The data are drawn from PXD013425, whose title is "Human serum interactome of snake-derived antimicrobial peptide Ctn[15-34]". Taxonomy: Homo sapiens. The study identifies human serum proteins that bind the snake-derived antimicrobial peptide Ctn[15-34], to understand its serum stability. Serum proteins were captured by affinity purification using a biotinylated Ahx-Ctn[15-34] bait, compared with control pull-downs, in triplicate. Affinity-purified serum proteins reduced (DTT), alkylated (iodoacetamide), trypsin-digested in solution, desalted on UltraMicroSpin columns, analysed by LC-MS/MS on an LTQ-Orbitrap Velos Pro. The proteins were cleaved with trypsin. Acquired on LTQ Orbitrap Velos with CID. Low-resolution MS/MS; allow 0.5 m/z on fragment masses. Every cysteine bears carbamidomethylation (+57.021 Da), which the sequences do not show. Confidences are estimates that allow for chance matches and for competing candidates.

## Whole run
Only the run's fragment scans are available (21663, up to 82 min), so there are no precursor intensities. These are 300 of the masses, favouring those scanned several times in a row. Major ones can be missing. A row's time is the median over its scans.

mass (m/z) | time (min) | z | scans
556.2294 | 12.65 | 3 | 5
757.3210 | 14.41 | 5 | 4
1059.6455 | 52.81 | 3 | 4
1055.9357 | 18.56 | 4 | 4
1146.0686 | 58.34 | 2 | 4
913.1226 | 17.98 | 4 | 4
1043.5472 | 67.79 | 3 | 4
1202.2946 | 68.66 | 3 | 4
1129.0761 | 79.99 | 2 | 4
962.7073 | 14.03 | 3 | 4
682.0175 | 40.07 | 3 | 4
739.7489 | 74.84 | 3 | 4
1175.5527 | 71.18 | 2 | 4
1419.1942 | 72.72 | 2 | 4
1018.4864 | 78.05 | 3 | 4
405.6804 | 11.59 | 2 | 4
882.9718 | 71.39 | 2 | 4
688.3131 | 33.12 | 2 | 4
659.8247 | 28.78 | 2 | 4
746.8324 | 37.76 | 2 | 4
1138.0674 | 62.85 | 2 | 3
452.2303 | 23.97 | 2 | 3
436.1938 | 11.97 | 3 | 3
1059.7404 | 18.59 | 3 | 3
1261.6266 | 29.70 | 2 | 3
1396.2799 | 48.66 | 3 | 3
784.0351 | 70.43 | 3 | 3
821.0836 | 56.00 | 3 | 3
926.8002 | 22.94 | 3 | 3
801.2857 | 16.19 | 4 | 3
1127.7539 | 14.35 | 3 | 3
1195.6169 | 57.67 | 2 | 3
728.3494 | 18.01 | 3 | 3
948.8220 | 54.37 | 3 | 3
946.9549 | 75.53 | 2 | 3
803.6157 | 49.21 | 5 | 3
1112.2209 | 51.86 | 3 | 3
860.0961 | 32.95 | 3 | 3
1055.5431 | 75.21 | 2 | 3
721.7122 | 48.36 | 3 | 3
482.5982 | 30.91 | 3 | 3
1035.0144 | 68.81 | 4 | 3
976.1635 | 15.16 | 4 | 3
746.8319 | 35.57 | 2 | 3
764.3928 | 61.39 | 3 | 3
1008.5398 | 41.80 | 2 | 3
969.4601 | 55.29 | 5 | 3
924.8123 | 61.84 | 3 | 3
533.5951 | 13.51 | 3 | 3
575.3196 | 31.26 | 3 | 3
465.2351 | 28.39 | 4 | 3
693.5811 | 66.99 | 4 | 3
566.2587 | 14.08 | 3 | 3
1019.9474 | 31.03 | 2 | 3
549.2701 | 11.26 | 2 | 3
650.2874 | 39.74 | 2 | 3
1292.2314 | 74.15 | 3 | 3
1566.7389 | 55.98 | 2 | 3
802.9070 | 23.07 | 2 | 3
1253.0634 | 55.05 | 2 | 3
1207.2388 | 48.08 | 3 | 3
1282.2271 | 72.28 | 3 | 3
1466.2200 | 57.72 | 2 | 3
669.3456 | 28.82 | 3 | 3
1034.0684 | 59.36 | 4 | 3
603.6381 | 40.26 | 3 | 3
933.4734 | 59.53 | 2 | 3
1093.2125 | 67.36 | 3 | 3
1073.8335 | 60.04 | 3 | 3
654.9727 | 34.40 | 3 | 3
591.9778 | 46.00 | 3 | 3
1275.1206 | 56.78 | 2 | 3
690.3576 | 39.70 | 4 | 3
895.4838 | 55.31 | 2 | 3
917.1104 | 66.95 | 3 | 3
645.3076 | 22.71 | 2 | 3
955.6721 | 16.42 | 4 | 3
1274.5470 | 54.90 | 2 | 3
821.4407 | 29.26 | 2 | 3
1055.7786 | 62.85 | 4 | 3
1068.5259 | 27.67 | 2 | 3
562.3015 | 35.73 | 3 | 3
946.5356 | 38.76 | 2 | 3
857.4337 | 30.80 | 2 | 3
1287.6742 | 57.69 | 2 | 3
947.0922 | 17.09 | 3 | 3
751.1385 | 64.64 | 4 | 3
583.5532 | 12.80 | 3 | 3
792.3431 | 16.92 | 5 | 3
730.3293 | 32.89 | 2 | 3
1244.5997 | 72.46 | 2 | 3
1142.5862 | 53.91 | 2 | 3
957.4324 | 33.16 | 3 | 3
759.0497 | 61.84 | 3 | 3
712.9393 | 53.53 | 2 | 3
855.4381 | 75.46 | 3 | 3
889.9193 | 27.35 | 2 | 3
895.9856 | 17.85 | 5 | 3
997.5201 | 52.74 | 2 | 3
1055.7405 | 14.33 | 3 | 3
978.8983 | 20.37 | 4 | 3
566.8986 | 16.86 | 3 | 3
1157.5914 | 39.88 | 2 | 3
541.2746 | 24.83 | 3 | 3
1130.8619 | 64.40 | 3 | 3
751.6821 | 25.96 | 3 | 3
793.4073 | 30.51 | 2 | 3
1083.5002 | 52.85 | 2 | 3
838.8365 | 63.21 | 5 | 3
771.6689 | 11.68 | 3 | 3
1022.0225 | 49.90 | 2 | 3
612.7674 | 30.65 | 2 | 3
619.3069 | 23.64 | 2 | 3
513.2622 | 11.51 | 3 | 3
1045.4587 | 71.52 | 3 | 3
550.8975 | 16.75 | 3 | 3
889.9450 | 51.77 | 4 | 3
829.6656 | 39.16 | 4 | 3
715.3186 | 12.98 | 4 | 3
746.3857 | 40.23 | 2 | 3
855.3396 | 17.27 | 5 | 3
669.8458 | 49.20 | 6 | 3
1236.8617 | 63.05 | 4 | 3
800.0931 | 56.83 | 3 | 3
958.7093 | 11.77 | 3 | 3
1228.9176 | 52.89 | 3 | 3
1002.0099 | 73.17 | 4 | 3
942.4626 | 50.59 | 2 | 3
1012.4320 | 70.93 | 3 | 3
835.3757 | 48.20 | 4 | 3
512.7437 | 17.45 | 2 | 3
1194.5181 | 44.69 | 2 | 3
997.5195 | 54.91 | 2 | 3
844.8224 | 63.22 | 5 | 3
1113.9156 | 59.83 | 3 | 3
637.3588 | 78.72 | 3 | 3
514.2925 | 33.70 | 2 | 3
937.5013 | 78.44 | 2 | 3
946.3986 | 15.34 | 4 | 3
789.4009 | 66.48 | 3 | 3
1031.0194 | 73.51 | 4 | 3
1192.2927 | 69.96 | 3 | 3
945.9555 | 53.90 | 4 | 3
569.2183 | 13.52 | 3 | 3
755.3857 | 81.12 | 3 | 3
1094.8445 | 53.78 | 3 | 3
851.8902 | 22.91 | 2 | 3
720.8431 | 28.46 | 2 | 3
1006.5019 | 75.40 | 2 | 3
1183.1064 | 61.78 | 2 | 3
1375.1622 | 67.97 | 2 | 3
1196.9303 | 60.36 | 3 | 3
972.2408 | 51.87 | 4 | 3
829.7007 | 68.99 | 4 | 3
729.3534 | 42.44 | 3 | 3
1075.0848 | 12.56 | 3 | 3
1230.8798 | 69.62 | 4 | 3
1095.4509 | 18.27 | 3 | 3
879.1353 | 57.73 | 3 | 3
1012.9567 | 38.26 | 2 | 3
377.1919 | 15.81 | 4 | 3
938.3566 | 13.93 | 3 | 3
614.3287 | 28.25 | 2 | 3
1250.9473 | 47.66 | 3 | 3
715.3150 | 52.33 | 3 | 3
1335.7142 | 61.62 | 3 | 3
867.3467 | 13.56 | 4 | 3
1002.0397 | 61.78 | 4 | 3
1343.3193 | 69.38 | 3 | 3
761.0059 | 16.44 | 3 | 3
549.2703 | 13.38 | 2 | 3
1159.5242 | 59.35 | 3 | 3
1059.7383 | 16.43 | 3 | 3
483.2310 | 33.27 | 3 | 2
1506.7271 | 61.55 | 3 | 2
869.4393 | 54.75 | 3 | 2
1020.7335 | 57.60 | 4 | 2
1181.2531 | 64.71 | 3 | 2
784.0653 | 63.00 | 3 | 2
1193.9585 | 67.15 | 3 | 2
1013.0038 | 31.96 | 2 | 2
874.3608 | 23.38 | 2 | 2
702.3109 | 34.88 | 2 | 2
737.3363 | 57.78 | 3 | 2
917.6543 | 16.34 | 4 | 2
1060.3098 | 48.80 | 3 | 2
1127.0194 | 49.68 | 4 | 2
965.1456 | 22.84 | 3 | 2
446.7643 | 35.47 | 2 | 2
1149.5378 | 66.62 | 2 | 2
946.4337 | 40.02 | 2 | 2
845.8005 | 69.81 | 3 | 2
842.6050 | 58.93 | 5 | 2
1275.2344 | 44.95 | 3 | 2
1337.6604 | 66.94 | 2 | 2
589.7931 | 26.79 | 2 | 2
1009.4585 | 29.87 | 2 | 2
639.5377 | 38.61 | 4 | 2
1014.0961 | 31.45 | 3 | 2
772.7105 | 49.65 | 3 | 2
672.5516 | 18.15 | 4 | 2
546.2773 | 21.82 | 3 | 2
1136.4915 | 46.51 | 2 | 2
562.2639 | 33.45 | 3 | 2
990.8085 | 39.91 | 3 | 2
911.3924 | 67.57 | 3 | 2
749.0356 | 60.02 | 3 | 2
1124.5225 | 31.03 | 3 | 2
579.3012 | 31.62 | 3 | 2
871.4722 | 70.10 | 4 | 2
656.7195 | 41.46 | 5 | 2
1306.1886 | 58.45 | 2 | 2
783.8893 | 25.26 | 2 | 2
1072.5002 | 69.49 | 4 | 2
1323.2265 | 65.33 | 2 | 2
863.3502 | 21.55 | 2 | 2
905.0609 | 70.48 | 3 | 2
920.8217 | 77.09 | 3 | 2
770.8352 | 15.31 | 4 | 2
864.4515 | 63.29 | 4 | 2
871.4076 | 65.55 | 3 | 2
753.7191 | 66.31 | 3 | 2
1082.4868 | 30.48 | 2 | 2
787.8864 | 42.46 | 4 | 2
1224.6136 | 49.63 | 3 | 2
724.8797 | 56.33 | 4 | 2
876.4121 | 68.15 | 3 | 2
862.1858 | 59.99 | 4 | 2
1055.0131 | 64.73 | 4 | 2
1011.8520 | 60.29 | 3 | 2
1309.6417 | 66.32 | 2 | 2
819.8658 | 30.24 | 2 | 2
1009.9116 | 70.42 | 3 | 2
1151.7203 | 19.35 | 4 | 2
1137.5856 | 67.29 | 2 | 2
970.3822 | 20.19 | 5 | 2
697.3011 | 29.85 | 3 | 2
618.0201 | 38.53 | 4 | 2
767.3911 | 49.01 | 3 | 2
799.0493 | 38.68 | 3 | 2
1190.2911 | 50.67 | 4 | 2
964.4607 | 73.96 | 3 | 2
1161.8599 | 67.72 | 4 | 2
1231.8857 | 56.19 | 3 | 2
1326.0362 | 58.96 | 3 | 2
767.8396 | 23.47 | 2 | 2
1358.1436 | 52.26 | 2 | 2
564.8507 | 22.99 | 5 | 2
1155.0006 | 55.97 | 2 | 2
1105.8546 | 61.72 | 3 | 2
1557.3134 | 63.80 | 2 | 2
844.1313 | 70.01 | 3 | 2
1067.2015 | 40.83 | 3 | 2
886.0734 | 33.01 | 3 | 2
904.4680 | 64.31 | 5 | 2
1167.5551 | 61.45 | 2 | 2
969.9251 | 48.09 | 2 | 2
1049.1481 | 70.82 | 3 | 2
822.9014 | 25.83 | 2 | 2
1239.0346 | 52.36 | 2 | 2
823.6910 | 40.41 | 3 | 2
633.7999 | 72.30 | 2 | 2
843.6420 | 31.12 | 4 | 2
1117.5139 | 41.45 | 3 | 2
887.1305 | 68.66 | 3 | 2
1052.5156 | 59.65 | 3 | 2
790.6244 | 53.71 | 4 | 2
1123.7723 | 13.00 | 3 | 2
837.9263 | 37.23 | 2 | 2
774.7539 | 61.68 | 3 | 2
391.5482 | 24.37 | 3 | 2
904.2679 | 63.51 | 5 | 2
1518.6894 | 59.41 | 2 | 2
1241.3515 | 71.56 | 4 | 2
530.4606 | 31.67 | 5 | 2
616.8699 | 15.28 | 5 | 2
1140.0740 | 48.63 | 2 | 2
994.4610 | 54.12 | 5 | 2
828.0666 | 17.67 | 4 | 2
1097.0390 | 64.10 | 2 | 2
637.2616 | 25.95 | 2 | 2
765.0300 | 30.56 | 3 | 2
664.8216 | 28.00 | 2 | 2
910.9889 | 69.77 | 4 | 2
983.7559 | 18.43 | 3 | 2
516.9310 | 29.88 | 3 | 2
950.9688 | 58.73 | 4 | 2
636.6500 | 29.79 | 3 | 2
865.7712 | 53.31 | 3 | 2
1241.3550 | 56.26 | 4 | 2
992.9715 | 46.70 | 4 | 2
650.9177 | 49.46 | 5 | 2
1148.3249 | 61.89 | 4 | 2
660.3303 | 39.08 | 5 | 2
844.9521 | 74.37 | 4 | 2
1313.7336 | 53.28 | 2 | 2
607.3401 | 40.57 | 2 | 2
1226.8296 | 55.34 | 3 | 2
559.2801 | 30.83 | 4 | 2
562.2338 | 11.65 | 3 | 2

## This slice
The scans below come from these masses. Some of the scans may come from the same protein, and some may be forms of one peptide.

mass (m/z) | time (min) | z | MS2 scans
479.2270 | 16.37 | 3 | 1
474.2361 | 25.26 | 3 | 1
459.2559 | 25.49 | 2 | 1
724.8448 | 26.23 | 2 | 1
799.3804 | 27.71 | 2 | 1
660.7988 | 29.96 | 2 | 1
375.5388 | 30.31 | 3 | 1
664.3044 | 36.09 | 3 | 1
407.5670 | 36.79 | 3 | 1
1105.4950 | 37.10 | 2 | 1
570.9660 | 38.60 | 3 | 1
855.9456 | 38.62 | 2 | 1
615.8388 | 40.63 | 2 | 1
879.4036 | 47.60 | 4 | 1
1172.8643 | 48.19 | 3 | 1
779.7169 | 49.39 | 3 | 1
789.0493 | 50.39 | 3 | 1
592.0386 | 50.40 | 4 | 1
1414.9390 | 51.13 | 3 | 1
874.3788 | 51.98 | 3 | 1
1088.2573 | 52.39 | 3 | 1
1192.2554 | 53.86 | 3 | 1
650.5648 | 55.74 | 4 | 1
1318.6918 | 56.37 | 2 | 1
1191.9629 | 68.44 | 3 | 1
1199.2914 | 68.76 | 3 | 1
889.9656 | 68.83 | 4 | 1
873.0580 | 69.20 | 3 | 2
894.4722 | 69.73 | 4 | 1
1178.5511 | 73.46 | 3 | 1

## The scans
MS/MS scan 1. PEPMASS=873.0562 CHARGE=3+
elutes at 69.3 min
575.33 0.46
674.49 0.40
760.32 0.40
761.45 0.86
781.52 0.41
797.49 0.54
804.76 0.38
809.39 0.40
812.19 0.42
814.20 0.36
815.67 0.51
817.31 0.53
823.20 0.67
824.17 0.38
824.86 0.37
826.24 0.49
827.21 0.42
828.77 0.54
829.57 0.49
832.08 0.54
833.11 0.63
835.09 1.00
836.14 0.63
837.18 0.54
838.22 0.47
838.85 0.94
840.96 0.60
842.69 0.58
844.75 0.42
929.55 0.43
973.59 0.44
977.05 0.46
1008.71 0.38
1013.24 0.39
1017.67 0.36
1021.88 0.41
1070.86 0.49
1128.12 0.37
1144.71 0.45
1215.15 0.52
Hits: unidentified

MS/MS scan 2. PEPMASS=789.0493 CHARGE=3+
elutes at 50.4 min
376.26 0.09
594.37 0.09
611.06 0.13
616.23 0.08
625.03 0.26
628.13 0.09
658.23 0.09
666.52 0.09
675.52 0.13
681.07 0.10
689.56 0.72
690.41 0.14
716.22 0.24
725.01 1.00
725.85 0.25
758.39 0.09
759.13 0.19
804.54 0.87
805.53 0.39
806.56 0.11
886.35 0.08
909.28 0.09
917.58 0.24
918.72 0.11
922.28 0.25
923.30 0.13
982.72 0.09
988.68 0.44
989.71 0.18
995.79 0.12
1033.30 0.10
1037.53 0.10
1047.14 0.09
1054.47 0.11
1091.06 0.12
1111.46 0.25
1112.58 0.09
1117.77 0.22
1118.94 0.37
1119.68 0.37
Hits:
#1 KGDTFS(fo)CMVGHEALPLAFTQK 75%
#2 KGDT(fo)FSCMVGHEALPLAFTQK 5%
Positional isomers that this scan does not fully resolve.
Peak identities, taking the likeliest candidate: 376.26 y3; 594.37 y5; 625.03 b11^2; 628.13 y11^2; 689.56 b12^2; 725.01 b13^2; 804.54 y7; 805.53 y7+i; 886.35 b16^2; 909.28 y16^2; 917.58 y8; 918.72 y8+i; 922.28 b17^2; 982.72 y17^2; 988.68 y9; 989.71 y9+i; 995.79 b18^2; 1033.30 y18^2; 1054.47 b9; 1111.46 b10; 1112.58 b10+i; 1117.77 y10; 1118.94 y20^2

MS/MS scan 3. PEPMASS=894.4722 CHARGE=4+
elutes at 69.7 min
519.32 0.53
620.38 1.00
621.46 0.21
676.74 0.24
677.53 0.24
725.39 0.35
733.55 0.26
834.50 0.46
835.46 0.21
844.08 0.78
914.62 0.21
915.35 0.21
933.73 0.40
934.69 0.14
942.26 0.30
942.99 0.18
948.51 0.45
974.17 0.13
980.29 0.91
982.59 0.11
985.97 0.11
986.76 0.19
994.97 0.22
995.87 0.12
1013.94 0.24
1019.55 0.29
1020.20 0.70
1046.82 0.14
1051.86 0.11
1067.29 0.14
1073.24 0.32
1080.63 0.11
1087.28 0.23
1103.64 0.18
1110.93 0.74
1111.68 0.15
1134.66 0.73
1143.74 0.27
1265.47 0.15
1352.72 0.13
Hits:
#1 SGN(deam)TFRPEVHLLPPPSEELALNELVTLTCLAR 35%
Peak identities: 519.32 y4; 620.38 y5; 621.46 y5+i; 725.39 b13^2 or b20^3; 733.55 y6; 834.50 y7; 835.46 y7+i; 844.08 b23^3; 933.73 y8; 934.69 y8+i; 948.51 b26^3; 985.97 b27^3 or b18-18^2; 994.97 b18^2; 1051.86 b19^2; 1073.24 b29^3; 1087.28 b20^2; 1110.93 b30^3; 1134.66 b31^3 or b21-18^2; 1143.74 b21^2; 1265.47 b23^2; 1352.72 b12

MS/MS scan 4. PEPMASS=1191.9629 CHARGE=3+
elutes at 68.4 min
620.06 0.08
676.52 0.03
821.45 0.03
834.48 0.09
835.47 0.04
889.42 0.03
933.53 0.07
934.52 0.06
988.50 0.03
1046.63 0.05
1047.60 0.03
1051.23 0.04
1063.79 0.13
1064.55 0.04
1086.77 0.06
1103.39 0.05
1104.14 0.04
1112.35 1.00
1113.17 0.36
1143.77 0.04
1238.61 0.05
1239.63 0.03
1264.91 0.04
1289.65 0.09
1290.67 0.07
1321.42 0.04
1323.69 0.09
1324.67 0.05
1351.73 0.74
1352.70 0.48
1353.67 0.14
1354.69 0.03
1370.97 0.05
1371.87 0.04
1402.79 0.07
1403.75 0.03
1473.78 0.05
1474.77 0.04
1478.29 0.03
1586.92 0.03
Hits:
#1 SGNTFRPEVHLLPPPSEELALNELVTLTCLAR 90%
Peak identities: 620.06 b11^2; 676.52 b12^2; 834.48 y7; 835.47 y7+i; 889.42 b8; 933.53 y8; 988.50 b9; 1046.63 y9; 1047.60 y9+i; 1051.23 b19^2; 1063.79 y19^2; 1086.77 b20^2; 1112.35 y20^2; 1238.61 b11; 1239.63 b11+i; 1264.91 b23^2; 1289.65 y11; 1290.67 y11+i; 1321.42 b24^2; 1323.69 a12; 1351.73 b12; 1352.70 b12+i; 1370.97 b25^2; 1402.79 y12; 1403.75 y12+i; 1473.78 y13; 1474.77 y13+i; 1586.92 y14

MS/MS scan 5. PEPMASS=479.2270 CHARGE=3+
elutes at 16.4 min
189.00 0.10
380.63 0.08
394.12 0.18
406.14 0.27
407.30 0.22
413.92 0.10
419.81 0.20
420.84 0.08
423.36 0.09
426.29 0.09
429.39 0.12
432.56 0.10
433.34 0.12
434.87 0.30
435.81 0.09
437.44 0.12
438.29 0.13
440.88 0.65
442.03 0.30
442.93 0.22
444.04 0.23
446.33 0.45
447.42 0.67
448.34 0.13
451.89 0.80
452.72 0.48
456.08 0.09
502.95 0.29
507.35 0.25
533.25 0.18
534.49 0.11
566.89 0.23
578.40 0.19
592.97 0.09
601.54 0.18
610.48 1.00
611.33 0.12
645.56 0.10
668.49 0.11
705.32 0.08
Hits:
#1 DTSKVM(ox)NHICSK 99%
Peak identities: 189.00 a2; 394.12 y3; 440.88 y11^3; 502.95 y8^2; 507.35 y4; 566.89 y9^2; 610.48 y10^2; 645.56 b11^2

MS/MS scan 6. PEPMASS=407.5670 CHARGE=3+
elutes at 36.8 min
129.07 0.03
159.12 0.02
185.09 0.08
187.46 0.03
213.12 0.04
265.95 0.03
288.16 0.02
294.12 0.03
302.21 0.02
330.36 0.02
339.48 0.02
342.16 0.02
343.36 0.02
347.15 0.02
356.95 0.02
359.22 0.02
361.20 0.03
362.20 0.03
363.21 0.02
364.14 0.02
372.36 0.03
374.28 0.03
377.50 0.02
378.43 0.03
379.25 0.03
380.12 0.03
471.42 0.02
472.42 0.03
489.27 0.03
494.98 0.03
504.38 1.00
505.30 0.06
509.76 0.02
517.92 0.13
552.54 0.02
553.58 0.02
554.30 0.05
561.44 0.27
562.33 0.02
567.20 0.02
Hits:
#1 VIEFTTVGIGGK 90%
Peak identities: 213.12 b2; 374.28 y4; 489.27 b4; 504.38 y10^2; 561.44 y11^2

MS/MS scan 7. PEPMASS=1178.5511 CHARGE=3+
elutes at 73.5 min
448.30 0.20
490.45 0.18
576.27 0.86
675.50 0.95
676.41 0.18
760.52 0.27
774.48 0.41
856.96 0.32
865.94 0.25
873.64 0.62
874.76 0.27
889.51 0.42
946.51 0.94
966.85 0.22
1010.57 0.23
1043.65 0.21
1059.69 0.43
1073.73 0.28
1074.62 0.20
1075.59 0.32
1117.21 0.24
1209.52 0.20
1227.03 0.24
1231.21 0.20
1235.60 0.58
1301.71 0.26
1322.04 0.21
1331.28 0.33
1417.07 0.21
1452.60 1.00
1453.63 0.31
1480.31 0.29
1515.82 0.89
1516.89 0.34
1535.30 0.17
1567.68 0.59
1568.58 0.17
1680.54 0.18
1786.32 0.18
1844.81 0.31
Hits:
#1 IEFKELISLVEDVSSNYDGCCEGDVVQCIR 99%
Peak identities: 448.30 y3; 490.45 a4; 576.27 y4; 675.50 y5; 676.41 y5+i; 760.52 b6; 774.48 y6; 865.94 y14^2; 873.64 b7; 874.76 b7+i; 889.51 y7; 946.51 y8; 966.85 y16^2; 1059.69 y18^2; 1073.73 b9; 1074.62 b9+i; 1075.59 y9; 1117.21 y19^2; 1231.21 y21^2; 1235.60 y10; 1301.71 b11; 1322.04 y23-18^2; 1331.28 y23^2; 1452.60 y12; 1453.63 y12+i; 1515.82 b13; 1516.89 b13+i; 1567.68 y13; 1568.58 y13+i; 1680.54 b29^2; 1844.81 y15

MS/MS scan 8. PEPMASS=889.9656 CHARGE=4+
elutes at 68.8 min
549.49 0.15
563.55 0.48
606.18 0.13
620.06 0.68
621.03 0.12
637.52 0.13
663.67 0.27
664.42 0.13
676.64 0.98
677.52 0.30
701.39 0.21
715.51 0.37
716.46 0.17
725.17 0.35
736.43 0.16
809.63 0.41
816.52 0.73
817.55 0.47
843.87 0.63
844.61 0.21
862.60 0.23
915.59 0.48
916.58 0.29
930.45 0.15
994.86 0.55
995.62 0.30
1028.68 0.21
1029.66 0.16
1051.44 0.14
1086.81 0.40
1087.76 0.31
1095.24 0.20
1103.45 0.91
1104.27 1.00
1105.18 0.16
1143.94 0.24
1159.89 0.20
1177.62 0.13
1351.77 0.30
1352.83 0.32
Hits: no peptide assigned

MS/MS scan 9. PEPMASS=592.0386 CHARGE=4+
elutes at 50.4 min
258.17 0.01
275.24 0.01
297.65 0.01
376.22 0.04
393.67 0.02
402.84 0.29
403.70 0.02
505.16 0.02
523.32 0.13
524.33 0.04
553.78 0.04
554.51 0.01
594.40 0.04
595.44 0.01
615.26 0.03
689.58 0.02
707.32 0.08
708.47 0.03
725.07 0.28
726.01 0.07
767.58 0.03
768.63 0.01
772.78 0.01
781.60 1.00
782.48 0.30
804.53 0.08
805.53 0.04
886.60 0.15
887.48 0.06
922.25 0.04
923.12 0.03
Hits:
#1 KGDTFS(fo)CMVGHEALPLAFTQK 20%
#2 (fo)-KGDTFSCMVGHEALPLAFTQK 10%
#3 KGDT(fo)FSCMVGHEALPLAFTQK 5%
Positional isomers that this scan does not fully resolve.
Peak identities, taking the likeliest candidate: 275.24 y2; 376.22 y3; 402.84 y7^2; 523.32 y4; 524.33 y4+i; 594.40 y5; 595.44 y5+i; 707.32 y6; 708.47 y6+i; 725.07 b13^2; 781.60 b14^2; 804.53 y7; 805.53 y7+i; 886.60 b16^2; 922.25 b17^2

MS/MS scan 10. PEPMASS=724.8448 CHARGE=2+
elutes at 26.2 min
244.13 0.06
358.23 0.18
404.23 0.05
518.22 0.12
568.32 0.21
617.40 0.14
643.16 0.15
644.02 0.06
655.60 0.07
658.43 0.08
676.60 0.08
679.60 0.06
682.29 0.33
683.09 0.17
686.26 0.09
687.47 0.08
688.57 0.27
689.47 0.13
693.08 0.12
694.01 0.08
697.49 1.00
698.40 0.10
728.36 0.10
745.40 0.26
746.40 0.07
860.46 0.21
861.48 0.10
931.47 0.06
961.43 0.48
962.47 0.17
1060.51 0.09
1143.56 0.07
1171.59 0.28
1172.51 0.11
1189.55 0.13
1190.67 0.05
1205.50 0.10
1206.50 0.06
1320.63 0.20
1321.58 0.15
Hits:
#1 KMT(fo)VTDQVNCPK 90%
Peak identities: 244.13 y2; 404.23 y3; 518.22 y4; 617.40 y5; 686.26 b6-18; 728.36 y6-17; 745.40 y6; 746.40 y6+i; 860.46 y7; 861.48 y7+i; 931.47 b8; 961.43 y8; 962.47 y8+i; 1060.51 y9; 1171.59 y10-18; 1189.55 y10; 1190.67 y10+i; 1205.50 b10; 1206.50 b10+i; 1320.63 y11; 1321.58 y11+i

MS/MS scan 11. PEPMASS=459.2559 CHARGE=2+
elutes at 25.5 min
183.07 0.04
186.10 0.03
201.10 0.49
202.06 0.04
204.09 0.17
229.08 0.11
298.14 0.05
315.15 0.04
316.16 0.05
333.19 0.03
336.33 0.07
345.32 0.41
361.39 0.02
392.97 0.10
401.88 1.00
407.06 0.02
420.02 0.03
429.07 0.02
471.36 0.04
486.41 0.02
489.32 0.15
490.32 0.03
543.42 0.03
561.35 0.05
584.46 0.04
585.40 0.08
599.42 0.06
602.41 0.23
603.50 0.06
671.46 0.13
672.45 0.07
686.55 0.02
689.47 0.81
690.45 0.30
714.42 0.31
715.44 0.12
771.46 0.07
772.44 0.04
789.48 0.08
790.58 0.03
Hits:
#1 DLSLREGK 99%
Peak identities: 186.10 y2-18; 201.10 a2; 204.09 y2; 229.08 b2; 298.14 b3-18; 315.15 y3-18; 333.19 y3; 345.32 y6^2; 392.97 y7-18^2; 401.88 y7^2; 471.36 y4-18; 489.32 y4; 490.32 y4+i; 584.46 y5-18; 602.41 y5; 603.50 y5+i; 671.46 y6-18; 689.47 y6; 690.45 y6+i; 714.42 b6; 715.44 b6+i; 771.46 b7; 772.44 b7+i

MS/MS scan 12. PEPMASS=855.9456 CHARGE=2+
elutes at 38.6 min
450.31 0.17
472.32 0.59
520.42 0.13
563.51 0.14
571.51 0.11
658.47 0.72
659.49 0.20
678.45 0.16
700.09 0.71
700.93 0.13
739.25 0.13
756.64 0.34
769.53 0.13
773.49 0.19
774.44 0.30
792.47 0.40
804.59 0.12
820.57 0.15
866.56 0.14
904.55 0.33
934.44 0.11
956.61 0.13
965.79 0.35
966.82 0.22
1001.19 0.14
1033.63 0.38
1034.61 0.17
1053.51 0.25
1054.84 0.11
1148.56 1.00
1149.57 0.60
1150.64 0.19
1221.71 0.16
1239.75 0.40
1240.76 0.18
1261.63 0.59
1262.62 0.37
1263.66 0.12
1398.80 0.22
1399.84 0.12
Hits:
#1 AKLHIDEMDSVPTVR 99%
Peak identities: 450.31 b4; 472.32 y4; 563.51 b5; 571.51 y5; 658.47 y6; 659.49 y6+i; 678.45 b6; 700.09 y12^2; 756.64 y13^2; 773.49 y7; 820.57 y14^2; 904.55 y8; 1033.63 y9; 1034.61 y9+i; 1053.51 b9; 1148.56 y10; 1149.57 y10+i; 1221.71 b11-18; 1239.75 b11; 1240.76 b11+i; 1261.63 y11; 1262.62 y11+i; 1398.80 y12; 1399.84 y12+i

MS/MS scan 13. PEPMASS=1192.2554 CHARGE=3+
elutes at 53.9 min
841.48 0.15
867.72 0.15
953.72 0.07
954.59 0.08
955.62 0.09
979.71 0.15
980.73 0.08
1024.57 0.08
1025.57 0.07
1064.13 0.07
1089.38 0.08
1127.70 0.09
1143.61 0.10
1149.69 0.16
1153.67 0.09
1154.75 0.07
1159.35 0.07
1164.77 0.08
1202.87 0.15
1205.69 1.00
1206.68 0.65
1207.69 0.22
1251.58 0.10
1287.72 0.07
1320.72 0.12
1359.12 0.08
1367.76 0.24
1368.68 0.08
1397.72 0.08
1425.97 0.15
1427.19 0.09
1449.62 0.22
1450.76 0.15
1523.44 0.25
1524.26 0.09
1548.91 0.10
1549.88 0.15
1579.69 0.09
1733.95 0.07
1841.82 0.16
Hits:
#1 LKCQPVDCGIPESIEN(deam)GKVEDPESTLFGSVIR 40%
Peak identities: 841.48 b7; 867.72 y16^2; 979.71 y9; 980.73 y9+i; 1143.61 a10; 1153.67 b10-18; 1154.75 b10-18+i; 1202.87 y22^2; 1205.69 y11; 1206.68 y11+i; 1251.58 b11-17; 1287.72 y24^2; 1320.72 y12; 1367.76 y25^2; 1397.72 b12; 1449.62 y13 or b26^2; 1523.44 y28^2; 1548.91 y14; 1579.69 b14-18; 1733.95 y16; 1841.82 b16

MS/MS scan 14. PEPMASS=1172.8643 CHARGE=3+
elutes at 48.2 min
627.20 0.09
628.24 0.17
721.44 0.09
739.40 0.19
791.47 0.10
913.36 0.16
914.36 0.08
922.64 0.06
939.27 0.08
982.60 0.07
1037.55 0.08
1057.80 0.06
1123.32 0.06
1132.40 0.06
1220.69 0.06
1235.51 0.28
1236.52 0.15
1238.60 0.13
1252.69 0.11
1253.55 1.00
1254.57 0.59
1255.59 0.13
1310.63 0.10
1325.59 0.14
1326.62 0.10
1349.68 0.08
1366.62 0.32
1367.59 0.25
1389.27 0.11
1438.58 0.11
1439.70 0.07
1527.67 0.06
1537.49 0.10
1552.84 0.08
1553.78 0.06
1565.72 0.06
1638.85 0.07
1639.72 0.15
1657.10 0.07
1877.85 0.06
Hits:
#1 SAVQGPPERDLCGCYSVSSVLPGCAEPWN(deam)HGK at M+1 90%
Peak identities: 627.20 y11^2; 721.44 y6-18; 739.40 y6; 913.36 y17^2; 922.64 b9; 939.27 b17^2 or y8; 982.60 b18^2; 1037.55 b10; 1235.51 y11-18; 1253.55 y11; 1254.57 y11+i; 1310.63 b12; 1366.62 y12; 1389.27 b26^2; 1527.67 b14; 1537.49 y27^2; 1552.84 y14; 1553.78 y14+i; 1565.72 y28^2; 1639.72 y15; 1657.10 b30^2

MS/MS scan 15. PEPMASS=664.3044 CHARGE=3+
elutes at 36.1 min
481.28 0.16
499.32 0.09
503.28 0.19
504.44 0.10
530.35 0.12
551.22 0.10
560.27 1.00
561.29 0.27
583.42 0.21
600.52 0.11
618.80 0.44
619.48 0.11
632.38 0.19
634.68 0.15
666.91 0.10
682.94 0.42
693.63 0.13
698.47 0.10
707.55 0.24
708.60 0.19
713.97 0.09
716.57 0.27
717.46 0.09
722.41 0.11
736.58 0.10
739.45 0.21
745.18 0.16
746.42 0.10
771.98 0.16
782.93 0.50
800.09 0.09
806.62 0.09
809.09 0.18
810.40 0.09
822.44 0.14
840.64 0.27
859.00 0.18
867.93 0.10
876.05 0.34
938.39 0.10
Hits: unassigned

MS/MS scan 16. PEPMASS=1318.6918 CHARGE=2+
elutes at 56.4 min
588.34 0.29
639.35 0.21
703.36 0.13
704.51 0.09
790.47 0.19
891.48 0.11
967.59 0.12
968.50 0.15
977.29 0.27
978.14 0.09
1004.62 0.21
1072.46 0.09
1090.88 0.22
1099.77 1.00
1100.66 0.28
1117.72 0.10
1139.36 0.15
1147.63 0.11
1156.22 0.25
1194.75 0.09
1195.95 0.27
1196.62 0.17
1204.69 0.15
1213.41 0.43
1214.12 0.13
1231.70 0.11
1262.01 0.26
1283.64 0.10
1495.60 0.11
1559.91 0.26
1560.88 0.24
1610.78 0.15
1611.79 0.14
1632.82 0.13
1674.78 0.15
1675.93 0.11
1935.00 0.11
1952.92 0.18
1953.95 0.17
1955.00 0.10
Hits:
#1 NPNLPPETVDSLKNILTSN(deam)NIDVK 75%
#2 NPNLPPETVDSLKNILTSNN(deam)IDVK 20%
Positional isomers that this scan does not fully resolve.
Peak identities, taking the likeliest candidate: 588.34 y5; 703.36 y6; 790.47 y7; 891.48 y8; 967.59 b18^2; 1004.62 y9; 1099.77 y20^2; 1117.72 y10; 1156.22 y21^2; 1213.41 y22^2; 1231.70 y11; 1262.01 y23^2; 1559.91 y14; 1560.88 y14+i; 1632.82 b15; 1674.78 y15; 1675.93 y15+i

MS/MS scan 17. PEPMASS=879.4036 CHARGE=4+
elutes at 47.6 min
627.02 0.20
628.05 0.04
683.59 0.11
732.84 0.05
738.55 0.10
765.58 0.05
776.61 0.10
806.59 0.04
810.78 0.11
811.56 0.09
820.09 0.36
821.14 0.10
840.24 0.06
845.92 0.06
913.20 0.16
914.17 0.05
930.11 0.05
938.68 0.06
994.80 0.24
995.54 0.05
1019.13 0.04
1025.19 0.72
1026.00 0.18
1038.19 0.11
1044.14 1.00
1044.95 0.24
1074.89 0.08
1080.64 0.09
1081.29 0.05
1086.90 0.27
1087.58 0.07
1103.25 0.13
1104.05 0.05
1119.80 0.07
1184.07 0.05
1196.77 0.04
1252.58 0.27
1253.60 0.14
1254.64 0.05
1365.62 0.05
Hits:
#1 SAVQGPPERDLCGCYSVSSVLPGCAEPWNHGK 99%
Peak identities: 627.02 y11^2; 683.59 y12^2; 732.84 y13^2; 738.55 y6; 776.61 y14^2; 820.09 y15^2; 845.92 b15^2; 913.20 y17^2; 930.11 b17-18^2; 994.80 y18^2; 1025.19 y27^3; 1044.14 y28^3; 1074.89 y19^2; 1086.90 y29^3; 1103.25 y20^2; 1119.80 y30^3; 1252.58 y11; 1253.60 y11+i; 1365.62 y12

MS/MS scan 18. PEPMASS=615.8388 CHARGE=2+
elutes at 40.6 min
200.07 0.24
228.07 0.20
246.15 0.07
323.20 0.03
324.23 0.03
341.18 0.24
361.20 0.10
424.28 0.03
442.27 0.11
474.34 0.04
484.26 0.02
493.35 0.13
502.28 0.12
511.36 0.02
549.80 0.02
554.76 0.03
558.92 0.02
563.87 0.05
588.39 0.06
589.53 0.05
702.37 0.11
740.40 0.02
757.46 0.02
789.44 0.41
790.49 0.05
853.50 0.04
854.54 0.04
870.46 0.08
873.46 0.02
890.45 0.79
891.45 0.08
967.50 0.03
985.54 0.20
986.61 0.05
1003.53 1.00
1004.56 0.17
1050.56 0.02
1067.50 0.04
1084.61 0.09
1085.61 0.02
Hits:
#1 NILTSNNIDVK 99%
Peak identities: 200.07 a2; 228.07 b2; 246.15 y2; 323.20 b3-18; 341.18 b3; 361.20 y3; 424.28 b4-18; 442.27 b4; 474.34 y4; 493.35 y9-18^2; 502.28 y9^2; 511.36 b5-18; 588.39 y5; 702.37 y6; 740.40 b7-17; 757.46 b7; 789.44 y7; 790.49 y7+i; 853.50 b8-17; 870.46 b8; 873.46 y8-17; 890.45 y8; 891.45 y8+i; 967.50 b9-18; 985.54 b9 or y9-18; 1003.53 y9; 1004.56 y9+i; 1067.50 b10-17; 1084.61 b10; 1085.61 b10+i

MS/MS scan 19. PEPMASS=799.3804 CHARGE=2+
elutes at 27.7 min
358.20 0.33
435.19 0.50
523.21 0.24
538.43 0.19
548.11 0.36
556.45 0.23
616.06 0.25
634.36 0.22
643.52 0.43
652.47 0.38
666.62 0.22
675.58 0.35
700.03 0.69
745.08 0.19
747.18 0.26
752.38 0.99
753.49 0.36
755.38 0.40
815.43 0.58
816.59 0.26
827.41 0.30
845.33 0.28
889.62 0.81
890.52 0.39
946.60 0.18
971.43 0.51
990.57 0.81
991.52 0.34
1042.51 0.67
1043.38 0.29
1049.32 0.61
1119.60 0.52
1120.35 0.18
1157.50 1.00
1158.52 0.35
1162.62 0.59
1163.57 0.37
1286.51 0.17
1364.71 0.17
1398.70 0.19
Hits:
#1 AQLKDAGVYECESK 99%
Peak identities: 523.21 y4; 538.43 b5-18 or b10^2; 556.45 b5; 634.36 y5-18 or y11-18^2; 643.52 y11^2; 652.47 y5; 700.03 y12^2; 815.43 y6; 816.59 y6+i; 946.60 b9; 971.43 y8; 1042.51 y9; 1043.38 y9+i; 1157.50 y10; 1158.52 y10+i; 1364.71 b12; 1398.70 y12

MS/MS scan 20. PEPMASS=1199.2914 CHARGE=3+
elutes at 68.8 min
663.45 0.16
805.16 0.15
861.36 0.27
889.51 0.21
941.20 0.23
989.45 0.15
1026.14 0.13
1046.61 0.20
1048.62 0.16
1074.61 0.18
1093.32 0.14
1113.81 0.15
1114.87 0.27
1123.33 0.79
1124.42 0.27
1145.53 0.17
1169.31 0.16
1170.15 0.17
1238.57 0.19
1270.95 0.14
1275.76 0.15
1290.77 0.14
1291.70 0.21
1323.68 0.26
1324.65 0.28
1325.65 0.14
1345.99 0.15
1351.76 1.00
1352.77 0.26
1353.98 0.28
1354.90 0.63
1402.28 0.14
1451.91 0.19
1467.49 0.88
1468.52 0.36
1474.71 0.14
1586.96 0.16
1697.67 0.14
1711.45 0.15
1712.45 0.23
Hits:
#1 SGNTFRPEVHLLPPPSEELALNELVTLTCLAR with a sodium ion in place of a proton (+21.982 Da); the site is not settled 40%
Peak identities: 663.45 b6; 889.51 b8; 941.20 b17^2; 1026.14 y18^2; 1046.61 y9; 1074.61 y19^2; 1123.33 y20^2; 1238.57 b11; 1275.76 b23^2; 1351.76 b12; 1352.77 b12+i; 1467.49 y26^2; 1586.96 y14; 1711.45 b31^2

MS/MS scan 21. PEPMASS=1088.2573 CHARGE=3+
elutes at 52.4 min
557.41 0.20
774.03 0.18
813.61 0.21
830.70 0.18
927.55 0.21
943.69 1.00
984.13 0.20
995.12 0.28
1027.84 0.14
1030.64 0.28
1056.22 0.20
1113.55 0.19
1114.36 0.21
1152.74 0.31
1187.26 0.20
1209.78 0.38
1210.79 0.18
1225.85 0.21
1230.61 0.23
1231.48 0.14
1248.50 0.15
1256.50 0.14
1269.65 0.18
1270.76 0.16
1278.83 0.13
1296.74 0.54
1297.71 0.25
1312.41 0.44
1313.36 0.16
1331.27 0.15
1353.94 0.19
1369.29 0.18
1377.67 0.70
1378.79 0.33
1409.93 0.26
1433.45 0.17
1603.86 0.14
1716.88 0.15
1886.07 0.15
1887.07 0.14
Hits:
#1 GIQVEIYSFPKDPEIHLSGPLEAGKPITVK 90%
Peak identities: 557.41 y5; 774.03 y15^2; 813.61 y8; 830.70 y16^2; 927.55 b16^2; 943.69 y18^2; 984.13 b17^2; 1027.84 b18^2; 1056.22 b19^2 or y20-18^2; 1113.55 y21^2; 1152.74 y11; 1187.26 y22^2; 1209.78 y12; 1210.79 y12+i; 1225.85 b22^2; 1230.61 y23^2; 1278.83 y13-18; 1296.74 y13; 1297.71 y13+i; 1312.41 y24^2; 1353.94 b25^2; 1377.67 b12; 1378.79 b12+i; 1409.93 y14; 1433.45 y26^2; 1603.86 b14; 1716.88 b15; 1886.07 y18; 1887.07 y18+i

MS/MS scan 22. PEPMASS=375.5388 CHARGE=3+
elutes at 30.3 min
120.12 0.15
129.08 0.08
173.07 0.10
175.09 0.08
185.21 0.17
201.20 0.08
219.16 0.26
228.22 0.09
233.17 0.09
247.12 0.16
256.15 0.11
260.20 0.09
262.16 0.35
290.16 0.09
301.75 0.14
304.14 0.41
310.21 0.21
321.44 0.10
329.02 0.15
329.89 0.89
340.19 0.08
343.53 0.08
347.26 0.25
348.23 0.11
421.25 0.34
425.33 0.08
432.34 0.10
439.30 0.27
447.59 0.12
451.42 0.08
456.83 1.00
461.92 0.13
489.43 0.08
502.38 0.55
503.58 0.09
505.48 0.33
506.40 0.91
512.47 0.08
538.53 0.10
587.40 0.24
Hits:
#1 LVKDMVEYK 99%
Peak identities: 185.21 a2; 310.21 y2; 439.30 y3; 456.83 y7^2; 506.40 y8^2; 538.53 y4; 587.40 b5

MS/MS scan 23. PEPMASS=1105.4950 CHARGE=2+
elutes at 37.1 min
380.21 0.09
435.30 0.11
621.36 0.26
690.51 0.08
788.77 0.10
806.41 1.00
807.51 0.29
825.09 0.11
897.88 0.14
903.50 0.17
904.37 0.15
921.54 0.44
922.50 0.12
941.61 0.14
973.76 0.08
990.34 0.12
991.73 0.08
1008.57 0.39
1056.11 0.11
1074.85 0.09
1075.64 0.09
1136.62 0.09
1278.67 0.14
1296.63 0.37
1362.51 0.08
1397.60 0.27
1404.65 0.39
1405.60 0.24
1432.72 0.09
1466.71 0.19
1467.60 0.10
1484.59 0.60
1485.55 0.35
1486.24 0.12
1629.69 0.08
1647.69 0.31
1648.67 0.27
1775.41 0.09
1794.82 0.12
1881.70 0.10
Hits:
#1 VGATSFYSTCQSN(deam)GKWSNSK 98%
Peak identities: 435.30 y4; 621.36 y5; 690.51 y12-18^2; 806.41 y7; 807.51 y7+i; 897.88 y15^2; 903.50 y8-18; 921.54 y8; 922.50 y8+i; 941.61 y16^2; 1008.57 y9; 1056.11 y19^2; 1136.62 y10; 1278.67 y11-18; 1296.63 y11; 1397.60 y12; 1404.65 b13; 1405.60 b13+i; 1466.71 y13-18; 1467.60 y13-18+i; 1484.59 y13; 1485.55 y13+i; 1629.69 y14-18; 1647.69 y14; 1648.67 y14+i; 1794.82 y15

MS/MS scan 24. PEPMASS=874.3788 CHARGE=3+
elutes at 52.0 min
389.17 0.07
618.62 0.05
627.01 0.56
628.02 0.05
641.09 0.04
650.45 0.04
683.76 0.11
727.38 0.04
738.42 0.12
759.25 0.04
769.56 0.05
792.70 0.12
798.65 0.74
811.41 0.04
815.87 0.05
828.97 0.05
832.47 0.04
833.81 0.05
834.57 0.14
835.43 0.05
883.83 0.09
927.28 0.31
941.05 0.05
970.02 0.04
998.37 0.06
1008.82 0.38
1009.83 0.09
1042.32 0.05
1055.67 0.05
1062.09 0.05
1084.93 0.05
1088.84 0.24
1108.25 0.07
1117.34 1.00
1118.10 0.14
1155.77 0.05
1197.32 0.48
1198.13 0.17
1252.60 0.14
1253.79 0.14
Against scan 17, this peptide measures about 893.47 Da lighter. Shared peaks include scan 17's y6, y11, y11^2 and y12^2.
Hits:
#1 DLCGCYSVSS(fo)VLPGCAEPWNHGK 50%
#2 DLCGCYSVS(fo)SVLPGCAEPWNHGK 30%
#3 DLCGCYS(fo)VSSVLPGCAEPWNHGK 5%
Positional isomers that this scan does not fully resolve.
Peak identities, taking the likeliest candidate: 389.17 b3; 627.01 y11^2; 683.76 y12^2; 738.42 y6; 792.70 y21-18^3 or y21-17^3; 798.65 y21^3; 883.83 y16^2; 927.28 y17^2; 1008.82 y18^2; 1042.32 b9; 1088.84 y19^2; 1117.34 y20^2; 1197.32 y21^2; 1252.60 y11

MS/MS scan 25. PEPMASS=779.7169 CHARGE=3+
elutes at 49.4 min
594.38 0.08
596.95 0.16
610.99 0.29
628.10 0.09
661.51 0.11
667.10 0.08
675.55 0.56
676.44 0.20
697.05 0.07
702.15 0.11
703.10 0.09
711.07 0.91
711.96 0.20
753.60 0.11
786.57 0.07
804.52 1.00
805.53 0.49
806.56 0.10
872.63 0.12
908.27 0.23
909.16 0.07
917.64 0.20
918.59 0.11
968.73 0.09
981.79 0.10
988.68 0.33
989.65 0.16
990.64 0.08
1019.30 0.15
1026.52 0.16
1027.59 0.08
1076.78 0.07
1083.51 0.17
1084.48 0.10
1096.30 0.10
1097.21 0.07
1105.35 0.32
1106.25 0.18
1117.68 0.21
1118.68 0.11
Hits:
#1 KGDTFSCMVGHEALPLAFTQK 99%
Peak identities: 594.38 y5; 610.99 b11^2; 628.10 y11^2; 675.55 b12^2; 697.05 y13-18^2; 711.07 b13^2; 786.57 y7-18; 804.52 y7; 805.53 y7+i; 872.63 b16^2; 908.27 b17^2; 917.64 y8; 918.59 y8+i; 968.73 y17^2; 981.79 b18^2; 988.68 y9; 989.65 y9+i; 1019.30 y18^2; 1026.52 b9; 1027.59 b9+i; 1076.78 y19^2; 1083.51 b10; 1084.48 b10+i; 1096.30 b20^2 or y20-18^2; 1105.35 y20^2; 1117.68 y10; 1118.68 y10+i

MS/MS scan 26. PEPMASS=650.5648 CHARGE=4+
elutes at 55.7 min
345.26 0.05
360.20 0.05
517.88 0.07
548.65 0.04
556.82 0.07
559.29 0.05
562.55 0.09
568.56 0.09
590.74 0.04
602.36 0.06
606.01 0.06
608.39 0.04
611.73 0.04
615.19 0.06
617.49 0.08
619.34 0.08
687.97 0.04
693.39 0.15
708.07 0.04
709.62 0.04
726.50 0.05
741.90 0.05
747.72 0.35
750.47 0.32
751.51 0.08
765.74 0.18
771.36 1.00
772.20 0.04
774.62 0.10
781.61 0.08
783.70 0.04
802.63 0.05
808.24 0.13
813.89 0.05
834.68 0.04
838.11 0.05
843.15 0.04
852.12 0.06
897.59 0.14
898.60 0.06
Hits:
#1 CQAYESNRESLLNHFLYEVAR 99%
Peak identities: 345.26 y3; 360.20 b3; 568.56 b14^3; 617.49 b15^3; 619.34 y5-18; 687.97 y11^2; 693.39 y17^3; 726.50 b12^2; 747.72 y18^3; 750.47 y6; 751.51 y6+i; 771.36 y19^3; 774.62 b13-18^2; 852.12 b14^2; 897.59 y7; 898.60 y7+i

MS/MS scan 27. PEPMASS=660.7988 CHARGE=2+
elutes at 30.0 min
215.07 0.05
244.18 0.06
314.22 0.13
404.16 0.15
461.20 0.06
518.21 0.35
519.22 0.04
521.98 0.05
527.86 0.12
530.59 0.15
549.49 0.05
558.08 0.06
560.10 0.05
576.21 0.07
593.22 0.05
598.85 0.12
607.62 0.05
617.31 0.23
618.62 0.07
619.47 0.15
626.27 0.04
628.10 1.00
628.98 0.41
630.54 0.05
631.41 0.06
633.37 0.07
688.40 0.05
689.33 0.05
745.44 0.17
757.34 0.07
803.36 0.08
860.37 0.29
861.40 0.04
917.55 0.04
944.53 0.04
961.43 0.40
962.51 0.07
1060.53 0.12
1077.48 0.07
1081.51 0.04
Compared with scan 10, this peptide measures about 128.09 Da lighter. Recurring here: scan 10's y2, y3, y4, y5, y6, y7, y8 and y9. Shifted by that mass: that scan's b8 to 803.36 (b7 here), b10 to 1077.48 (b9 here).
Hits:
#1 MT(fo)VTDQVNCPK 50%
#2 (fo)-MTVTDQVNCPK 35%
Positional isomers that this scan does not fully resolve.
Peak identities, taking the likeliest candidate: 244.18 y2; 404.16 y3; 461.20 b4; 518.21 y4; 519.22 y4+i; 530.59 y9^2; 576.21 b5; 617.31 y5; 745.44 y6; 803.36 b7; 860.37 y7; 861.40 y7+i; 917.55 b8; 961.43 y8; 962.51 y8+i; 1060.53 y9; 1077.48 b9

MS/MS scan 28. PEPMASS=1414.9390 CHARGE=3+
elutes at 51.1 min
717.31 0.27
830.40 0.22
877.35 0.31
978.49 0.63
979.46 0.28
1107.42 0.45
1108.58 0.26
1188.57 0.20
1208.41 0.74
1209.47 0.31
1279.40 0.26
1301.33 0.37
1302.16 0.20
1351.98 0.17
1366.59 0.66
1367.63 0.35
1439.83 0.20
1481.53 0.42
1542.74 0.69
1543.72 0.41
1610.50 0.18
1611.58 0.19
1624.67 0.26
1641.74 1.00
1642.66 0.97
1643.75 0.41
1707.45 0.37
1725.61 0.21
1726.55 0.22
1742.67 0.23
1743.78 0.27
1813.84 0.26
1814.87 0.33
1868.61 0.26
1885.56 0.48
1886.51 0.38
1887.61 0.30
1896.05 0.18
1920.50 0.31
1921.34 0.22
Hits:
#1 KCDPTEVELDN(deam)QIVTATQSNICDEDSATETCYTYDR 35%
#2 KCDPTEVELDNQIVTATQSNICDEDSATETCYTYDR at M+1 25%
#3 KCDPTEVELDNQIVTATQSN(deam)ICDEDSATETCYTYDR 10%
#4 KCDPTEVELDNQIVTATQ(deam)SNICDEDSATETCYTYDR 10%
Peak identities, taking the likeliest candidate: 717.31 y5; 830.40 b7; 877.35 y6; 978.49 y7; 979.46 y7+i; 1107.42 y8; 1108.58 y8+i; 1208.41 y9; 1209.47 y9+i; 1279.40 y10; 1301.33 y22^2; 1366.59 y11; 1367.63 y11+i; 1481.53 y12; 1610.50 y13; 1611.58 y13+i; 1707.45 y29^2; 1725.61 y14; 1726.55 y14+i; 1743.78 b15; 1814.87 b16; 1868.61 y15-17; 1885.56 y15; 1886.51 y15+i; 1896.05 b33^2; 1920.50 y33^2

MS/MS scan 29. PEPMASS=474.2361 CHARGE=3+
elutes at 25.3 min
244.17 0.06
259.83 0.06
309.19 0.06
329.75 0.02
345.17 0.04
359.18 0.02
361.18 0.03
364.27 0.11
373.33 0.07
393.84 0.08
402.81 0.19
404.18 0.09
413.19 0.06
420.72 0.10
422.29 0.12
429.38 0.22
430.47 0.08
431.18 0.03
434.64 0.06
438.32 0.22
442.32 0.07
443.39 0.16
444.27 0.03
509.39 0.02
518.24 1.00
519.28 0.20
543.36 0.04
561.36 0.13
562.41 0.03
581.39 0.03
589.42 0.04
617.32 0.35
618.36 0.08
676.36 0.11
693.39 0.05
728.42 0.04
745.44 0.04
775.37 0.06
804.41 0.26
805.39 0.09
Relative to scan 10, the neutral mass is about 27.99 Da lighter. The peaks in common include scan 10's y2, y3, y4, y5 and y6.
Hits:
#1 KMTVTDQVNCPK 99%
Peak identities: 244.17 y2; 309.19 y5^2; 361.18 b3; 373.33 y6^2; 402.81 b7^2; 404.18 y3; 442.32 b4-18; 509.39 b9^2; 518.24 y4; 519.28 y4+i; 543.36 b5-18; 561.36 b5; 562.41 b5+i; 581.39 y10^2; 589.42 b10^2; 617.32 y5; 618.36 y5+i; 676.36 b6; 745.44 y6; 804.41 b7; 805.39 b7+i

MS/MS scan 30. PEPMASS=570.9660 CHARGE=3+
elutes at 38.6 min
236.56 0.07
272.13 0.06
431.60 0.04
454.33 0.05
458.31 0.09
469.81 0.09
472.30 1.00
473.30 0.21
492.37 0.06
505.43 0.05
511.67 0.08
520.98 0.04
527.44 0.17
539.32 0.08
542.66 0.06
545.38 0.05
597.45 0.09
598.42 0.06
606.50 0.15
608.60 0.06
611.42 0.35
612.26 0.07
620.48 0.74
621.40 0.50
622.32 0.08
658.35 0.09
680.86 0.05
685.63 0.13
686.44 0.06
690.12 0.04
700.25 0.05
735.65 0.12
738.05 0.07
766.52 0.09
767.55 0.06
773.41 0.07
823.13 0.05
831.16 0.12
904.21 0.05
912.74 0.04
Same neutral mass as scan 12, at another charge and at about the same time. Shared peaks include scan 12's y4, y6 and y7.
Hits:
#1 AKLHIDEMDSVPTVR 90%
Peak identities: 454.33 y4-18; 469.81 b8^2; 472.30 y4; 473.30 y4+i; 527.44 b9^2; 545.38 b5-18; 611.42 b11-18^2; 620.48 b11^2; 658.35 y6; 773.41 y7

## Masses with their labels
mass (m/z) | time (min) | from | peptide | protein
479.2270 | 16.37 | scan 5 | DTSKVM(ox)NHICSK | AFM
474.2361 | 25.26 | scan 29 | KMTVTDQVNCPK | APOD
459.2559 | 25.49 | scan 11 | DLSLREGK | AFM
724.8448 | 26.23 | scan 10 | KMT(fo)VTDQVNCPK | APOD
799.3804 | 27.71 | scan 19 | AQLKDAGVYECESK | VCAM1
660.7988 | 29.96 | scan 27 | MT(fo)VTDQVNCPK (site uncertain) | APOD
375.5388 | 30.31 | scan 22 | LVKDMVEYK | AFM
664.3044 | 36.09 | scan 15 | unknown | -
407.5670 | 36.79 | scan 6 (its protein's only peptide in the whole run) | VIEFTTVGIGGK | HYDIN (rests on one peptide)
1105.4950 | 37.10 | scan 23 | VGATSFYSTCQSN(deam)GKWSNSK | C1S
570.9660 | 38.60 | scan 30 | AKLHIDEMDSVPTVR | VCAM1
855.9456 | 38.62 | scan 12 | AKLHIDEMDSVPTVR | VCAM1
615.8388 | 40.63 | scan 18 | NILTSNNIDVK | APOD
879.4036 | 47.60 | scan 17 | SAVQGPPERDLCGCYSVSSVLPGCAEPWNHGK | IGHA1
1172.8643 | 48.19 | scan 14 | SAVQGPPERDLCGCYSVSSVLPGCAEPWN(deam)HGK at M+1 | IGHA1
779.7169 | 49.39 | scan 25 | KGDTFSCMVGHEALPLAFTQK | IGHA1
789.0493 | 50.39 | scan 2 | KGDTFS(fo)CMVGHEALPLAFTQK (site uncertain) | IGHA1
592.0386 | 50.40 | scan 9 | KGDTFS(fo)CMVGHEALPLAFTQK (only a guess) | IGHA1, if the peptide is right
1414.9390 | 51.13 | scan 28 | KCDPTEVELDN(deam)QIVTATQSNICDEDSATETCYTYDR (only a guess) | JCHAIN, if the peptide is right
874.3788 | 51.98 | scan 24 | DLCGCYSVSS(fo)VLPGCAEPWNHGK (site uncertain) | IGHA1
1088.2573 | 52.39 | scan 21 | GIQVEIYSFPKDPEIHLSGPLEAGKPITVK | VCAM1
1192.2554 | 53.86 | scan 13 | LKCQPVDCGIPESIEN(deam)GKVEDPESTLFGSVIR (only a guess) | C1S, if the peptide is right
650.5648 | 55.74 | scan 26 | CQAYESNRESLLNHFLYEVAR | AFM
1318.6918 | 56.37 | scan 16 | NPNLPPETVDSLKNILTSN(deam)NIDVK (site uncertain) | APOD
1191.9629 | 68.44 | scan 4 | SGNTFRPEVHLLPPPSEELALNELVTLTCLAR | IGHA1 (or a close relative)
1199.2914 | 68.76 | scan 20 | SGNTFRPEVHLLPPPSEELALNELVTLTCLAR + a sodium ion in place of a proton (+21.982 Da) (site open) (only a guess) | IGHA1 (or a close relative), if the peptide is right
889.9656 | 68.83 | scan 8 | unknown | -
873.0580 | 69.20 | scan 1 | unknown | -
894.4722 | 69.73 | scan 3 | SGN(deam)TFRPEVHLLPPPSEELALNELVTLTCLAR (only a guess) | IGHA1 (or a close relative), if the peptide is right
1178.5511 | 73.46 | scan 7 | IEFKELISLVEDVSSNYDGCCEGDVVQCIR | AFM

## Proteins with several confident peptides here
- Scans 2, 4, 14, 17, 24 and 25: 4 peptides of Immunoglobulin heavy constant alpha 1 (IGHA1, P01876). These scans cover residues 169-200, 222-253 and 307-327 of its 398 residues. 1 of the peptides could also come from a close relative. Scans 3, 9 and 20 may belong here too.
- Scans 5, 7, 11, 22 and 26: 5 peptides of Afamin (AFM, P43652). These scans cover residues 66-74, 148-168, 250-291 and 325-332 of its 599 residues.
- Scans 10, 16, 18, 27 and 29: 4 peptides of Apolipoprotein D (APOD, P05090). These scans cover residues 152-187 of its 189 residues.
- Scans 12, 19, 21 and 30: 3 peptides of Vascular cell adhesion protein 1 (VCAM1, P19320). These scans cover residues 107-136, 197-211 and 658-671 of its 739 residues.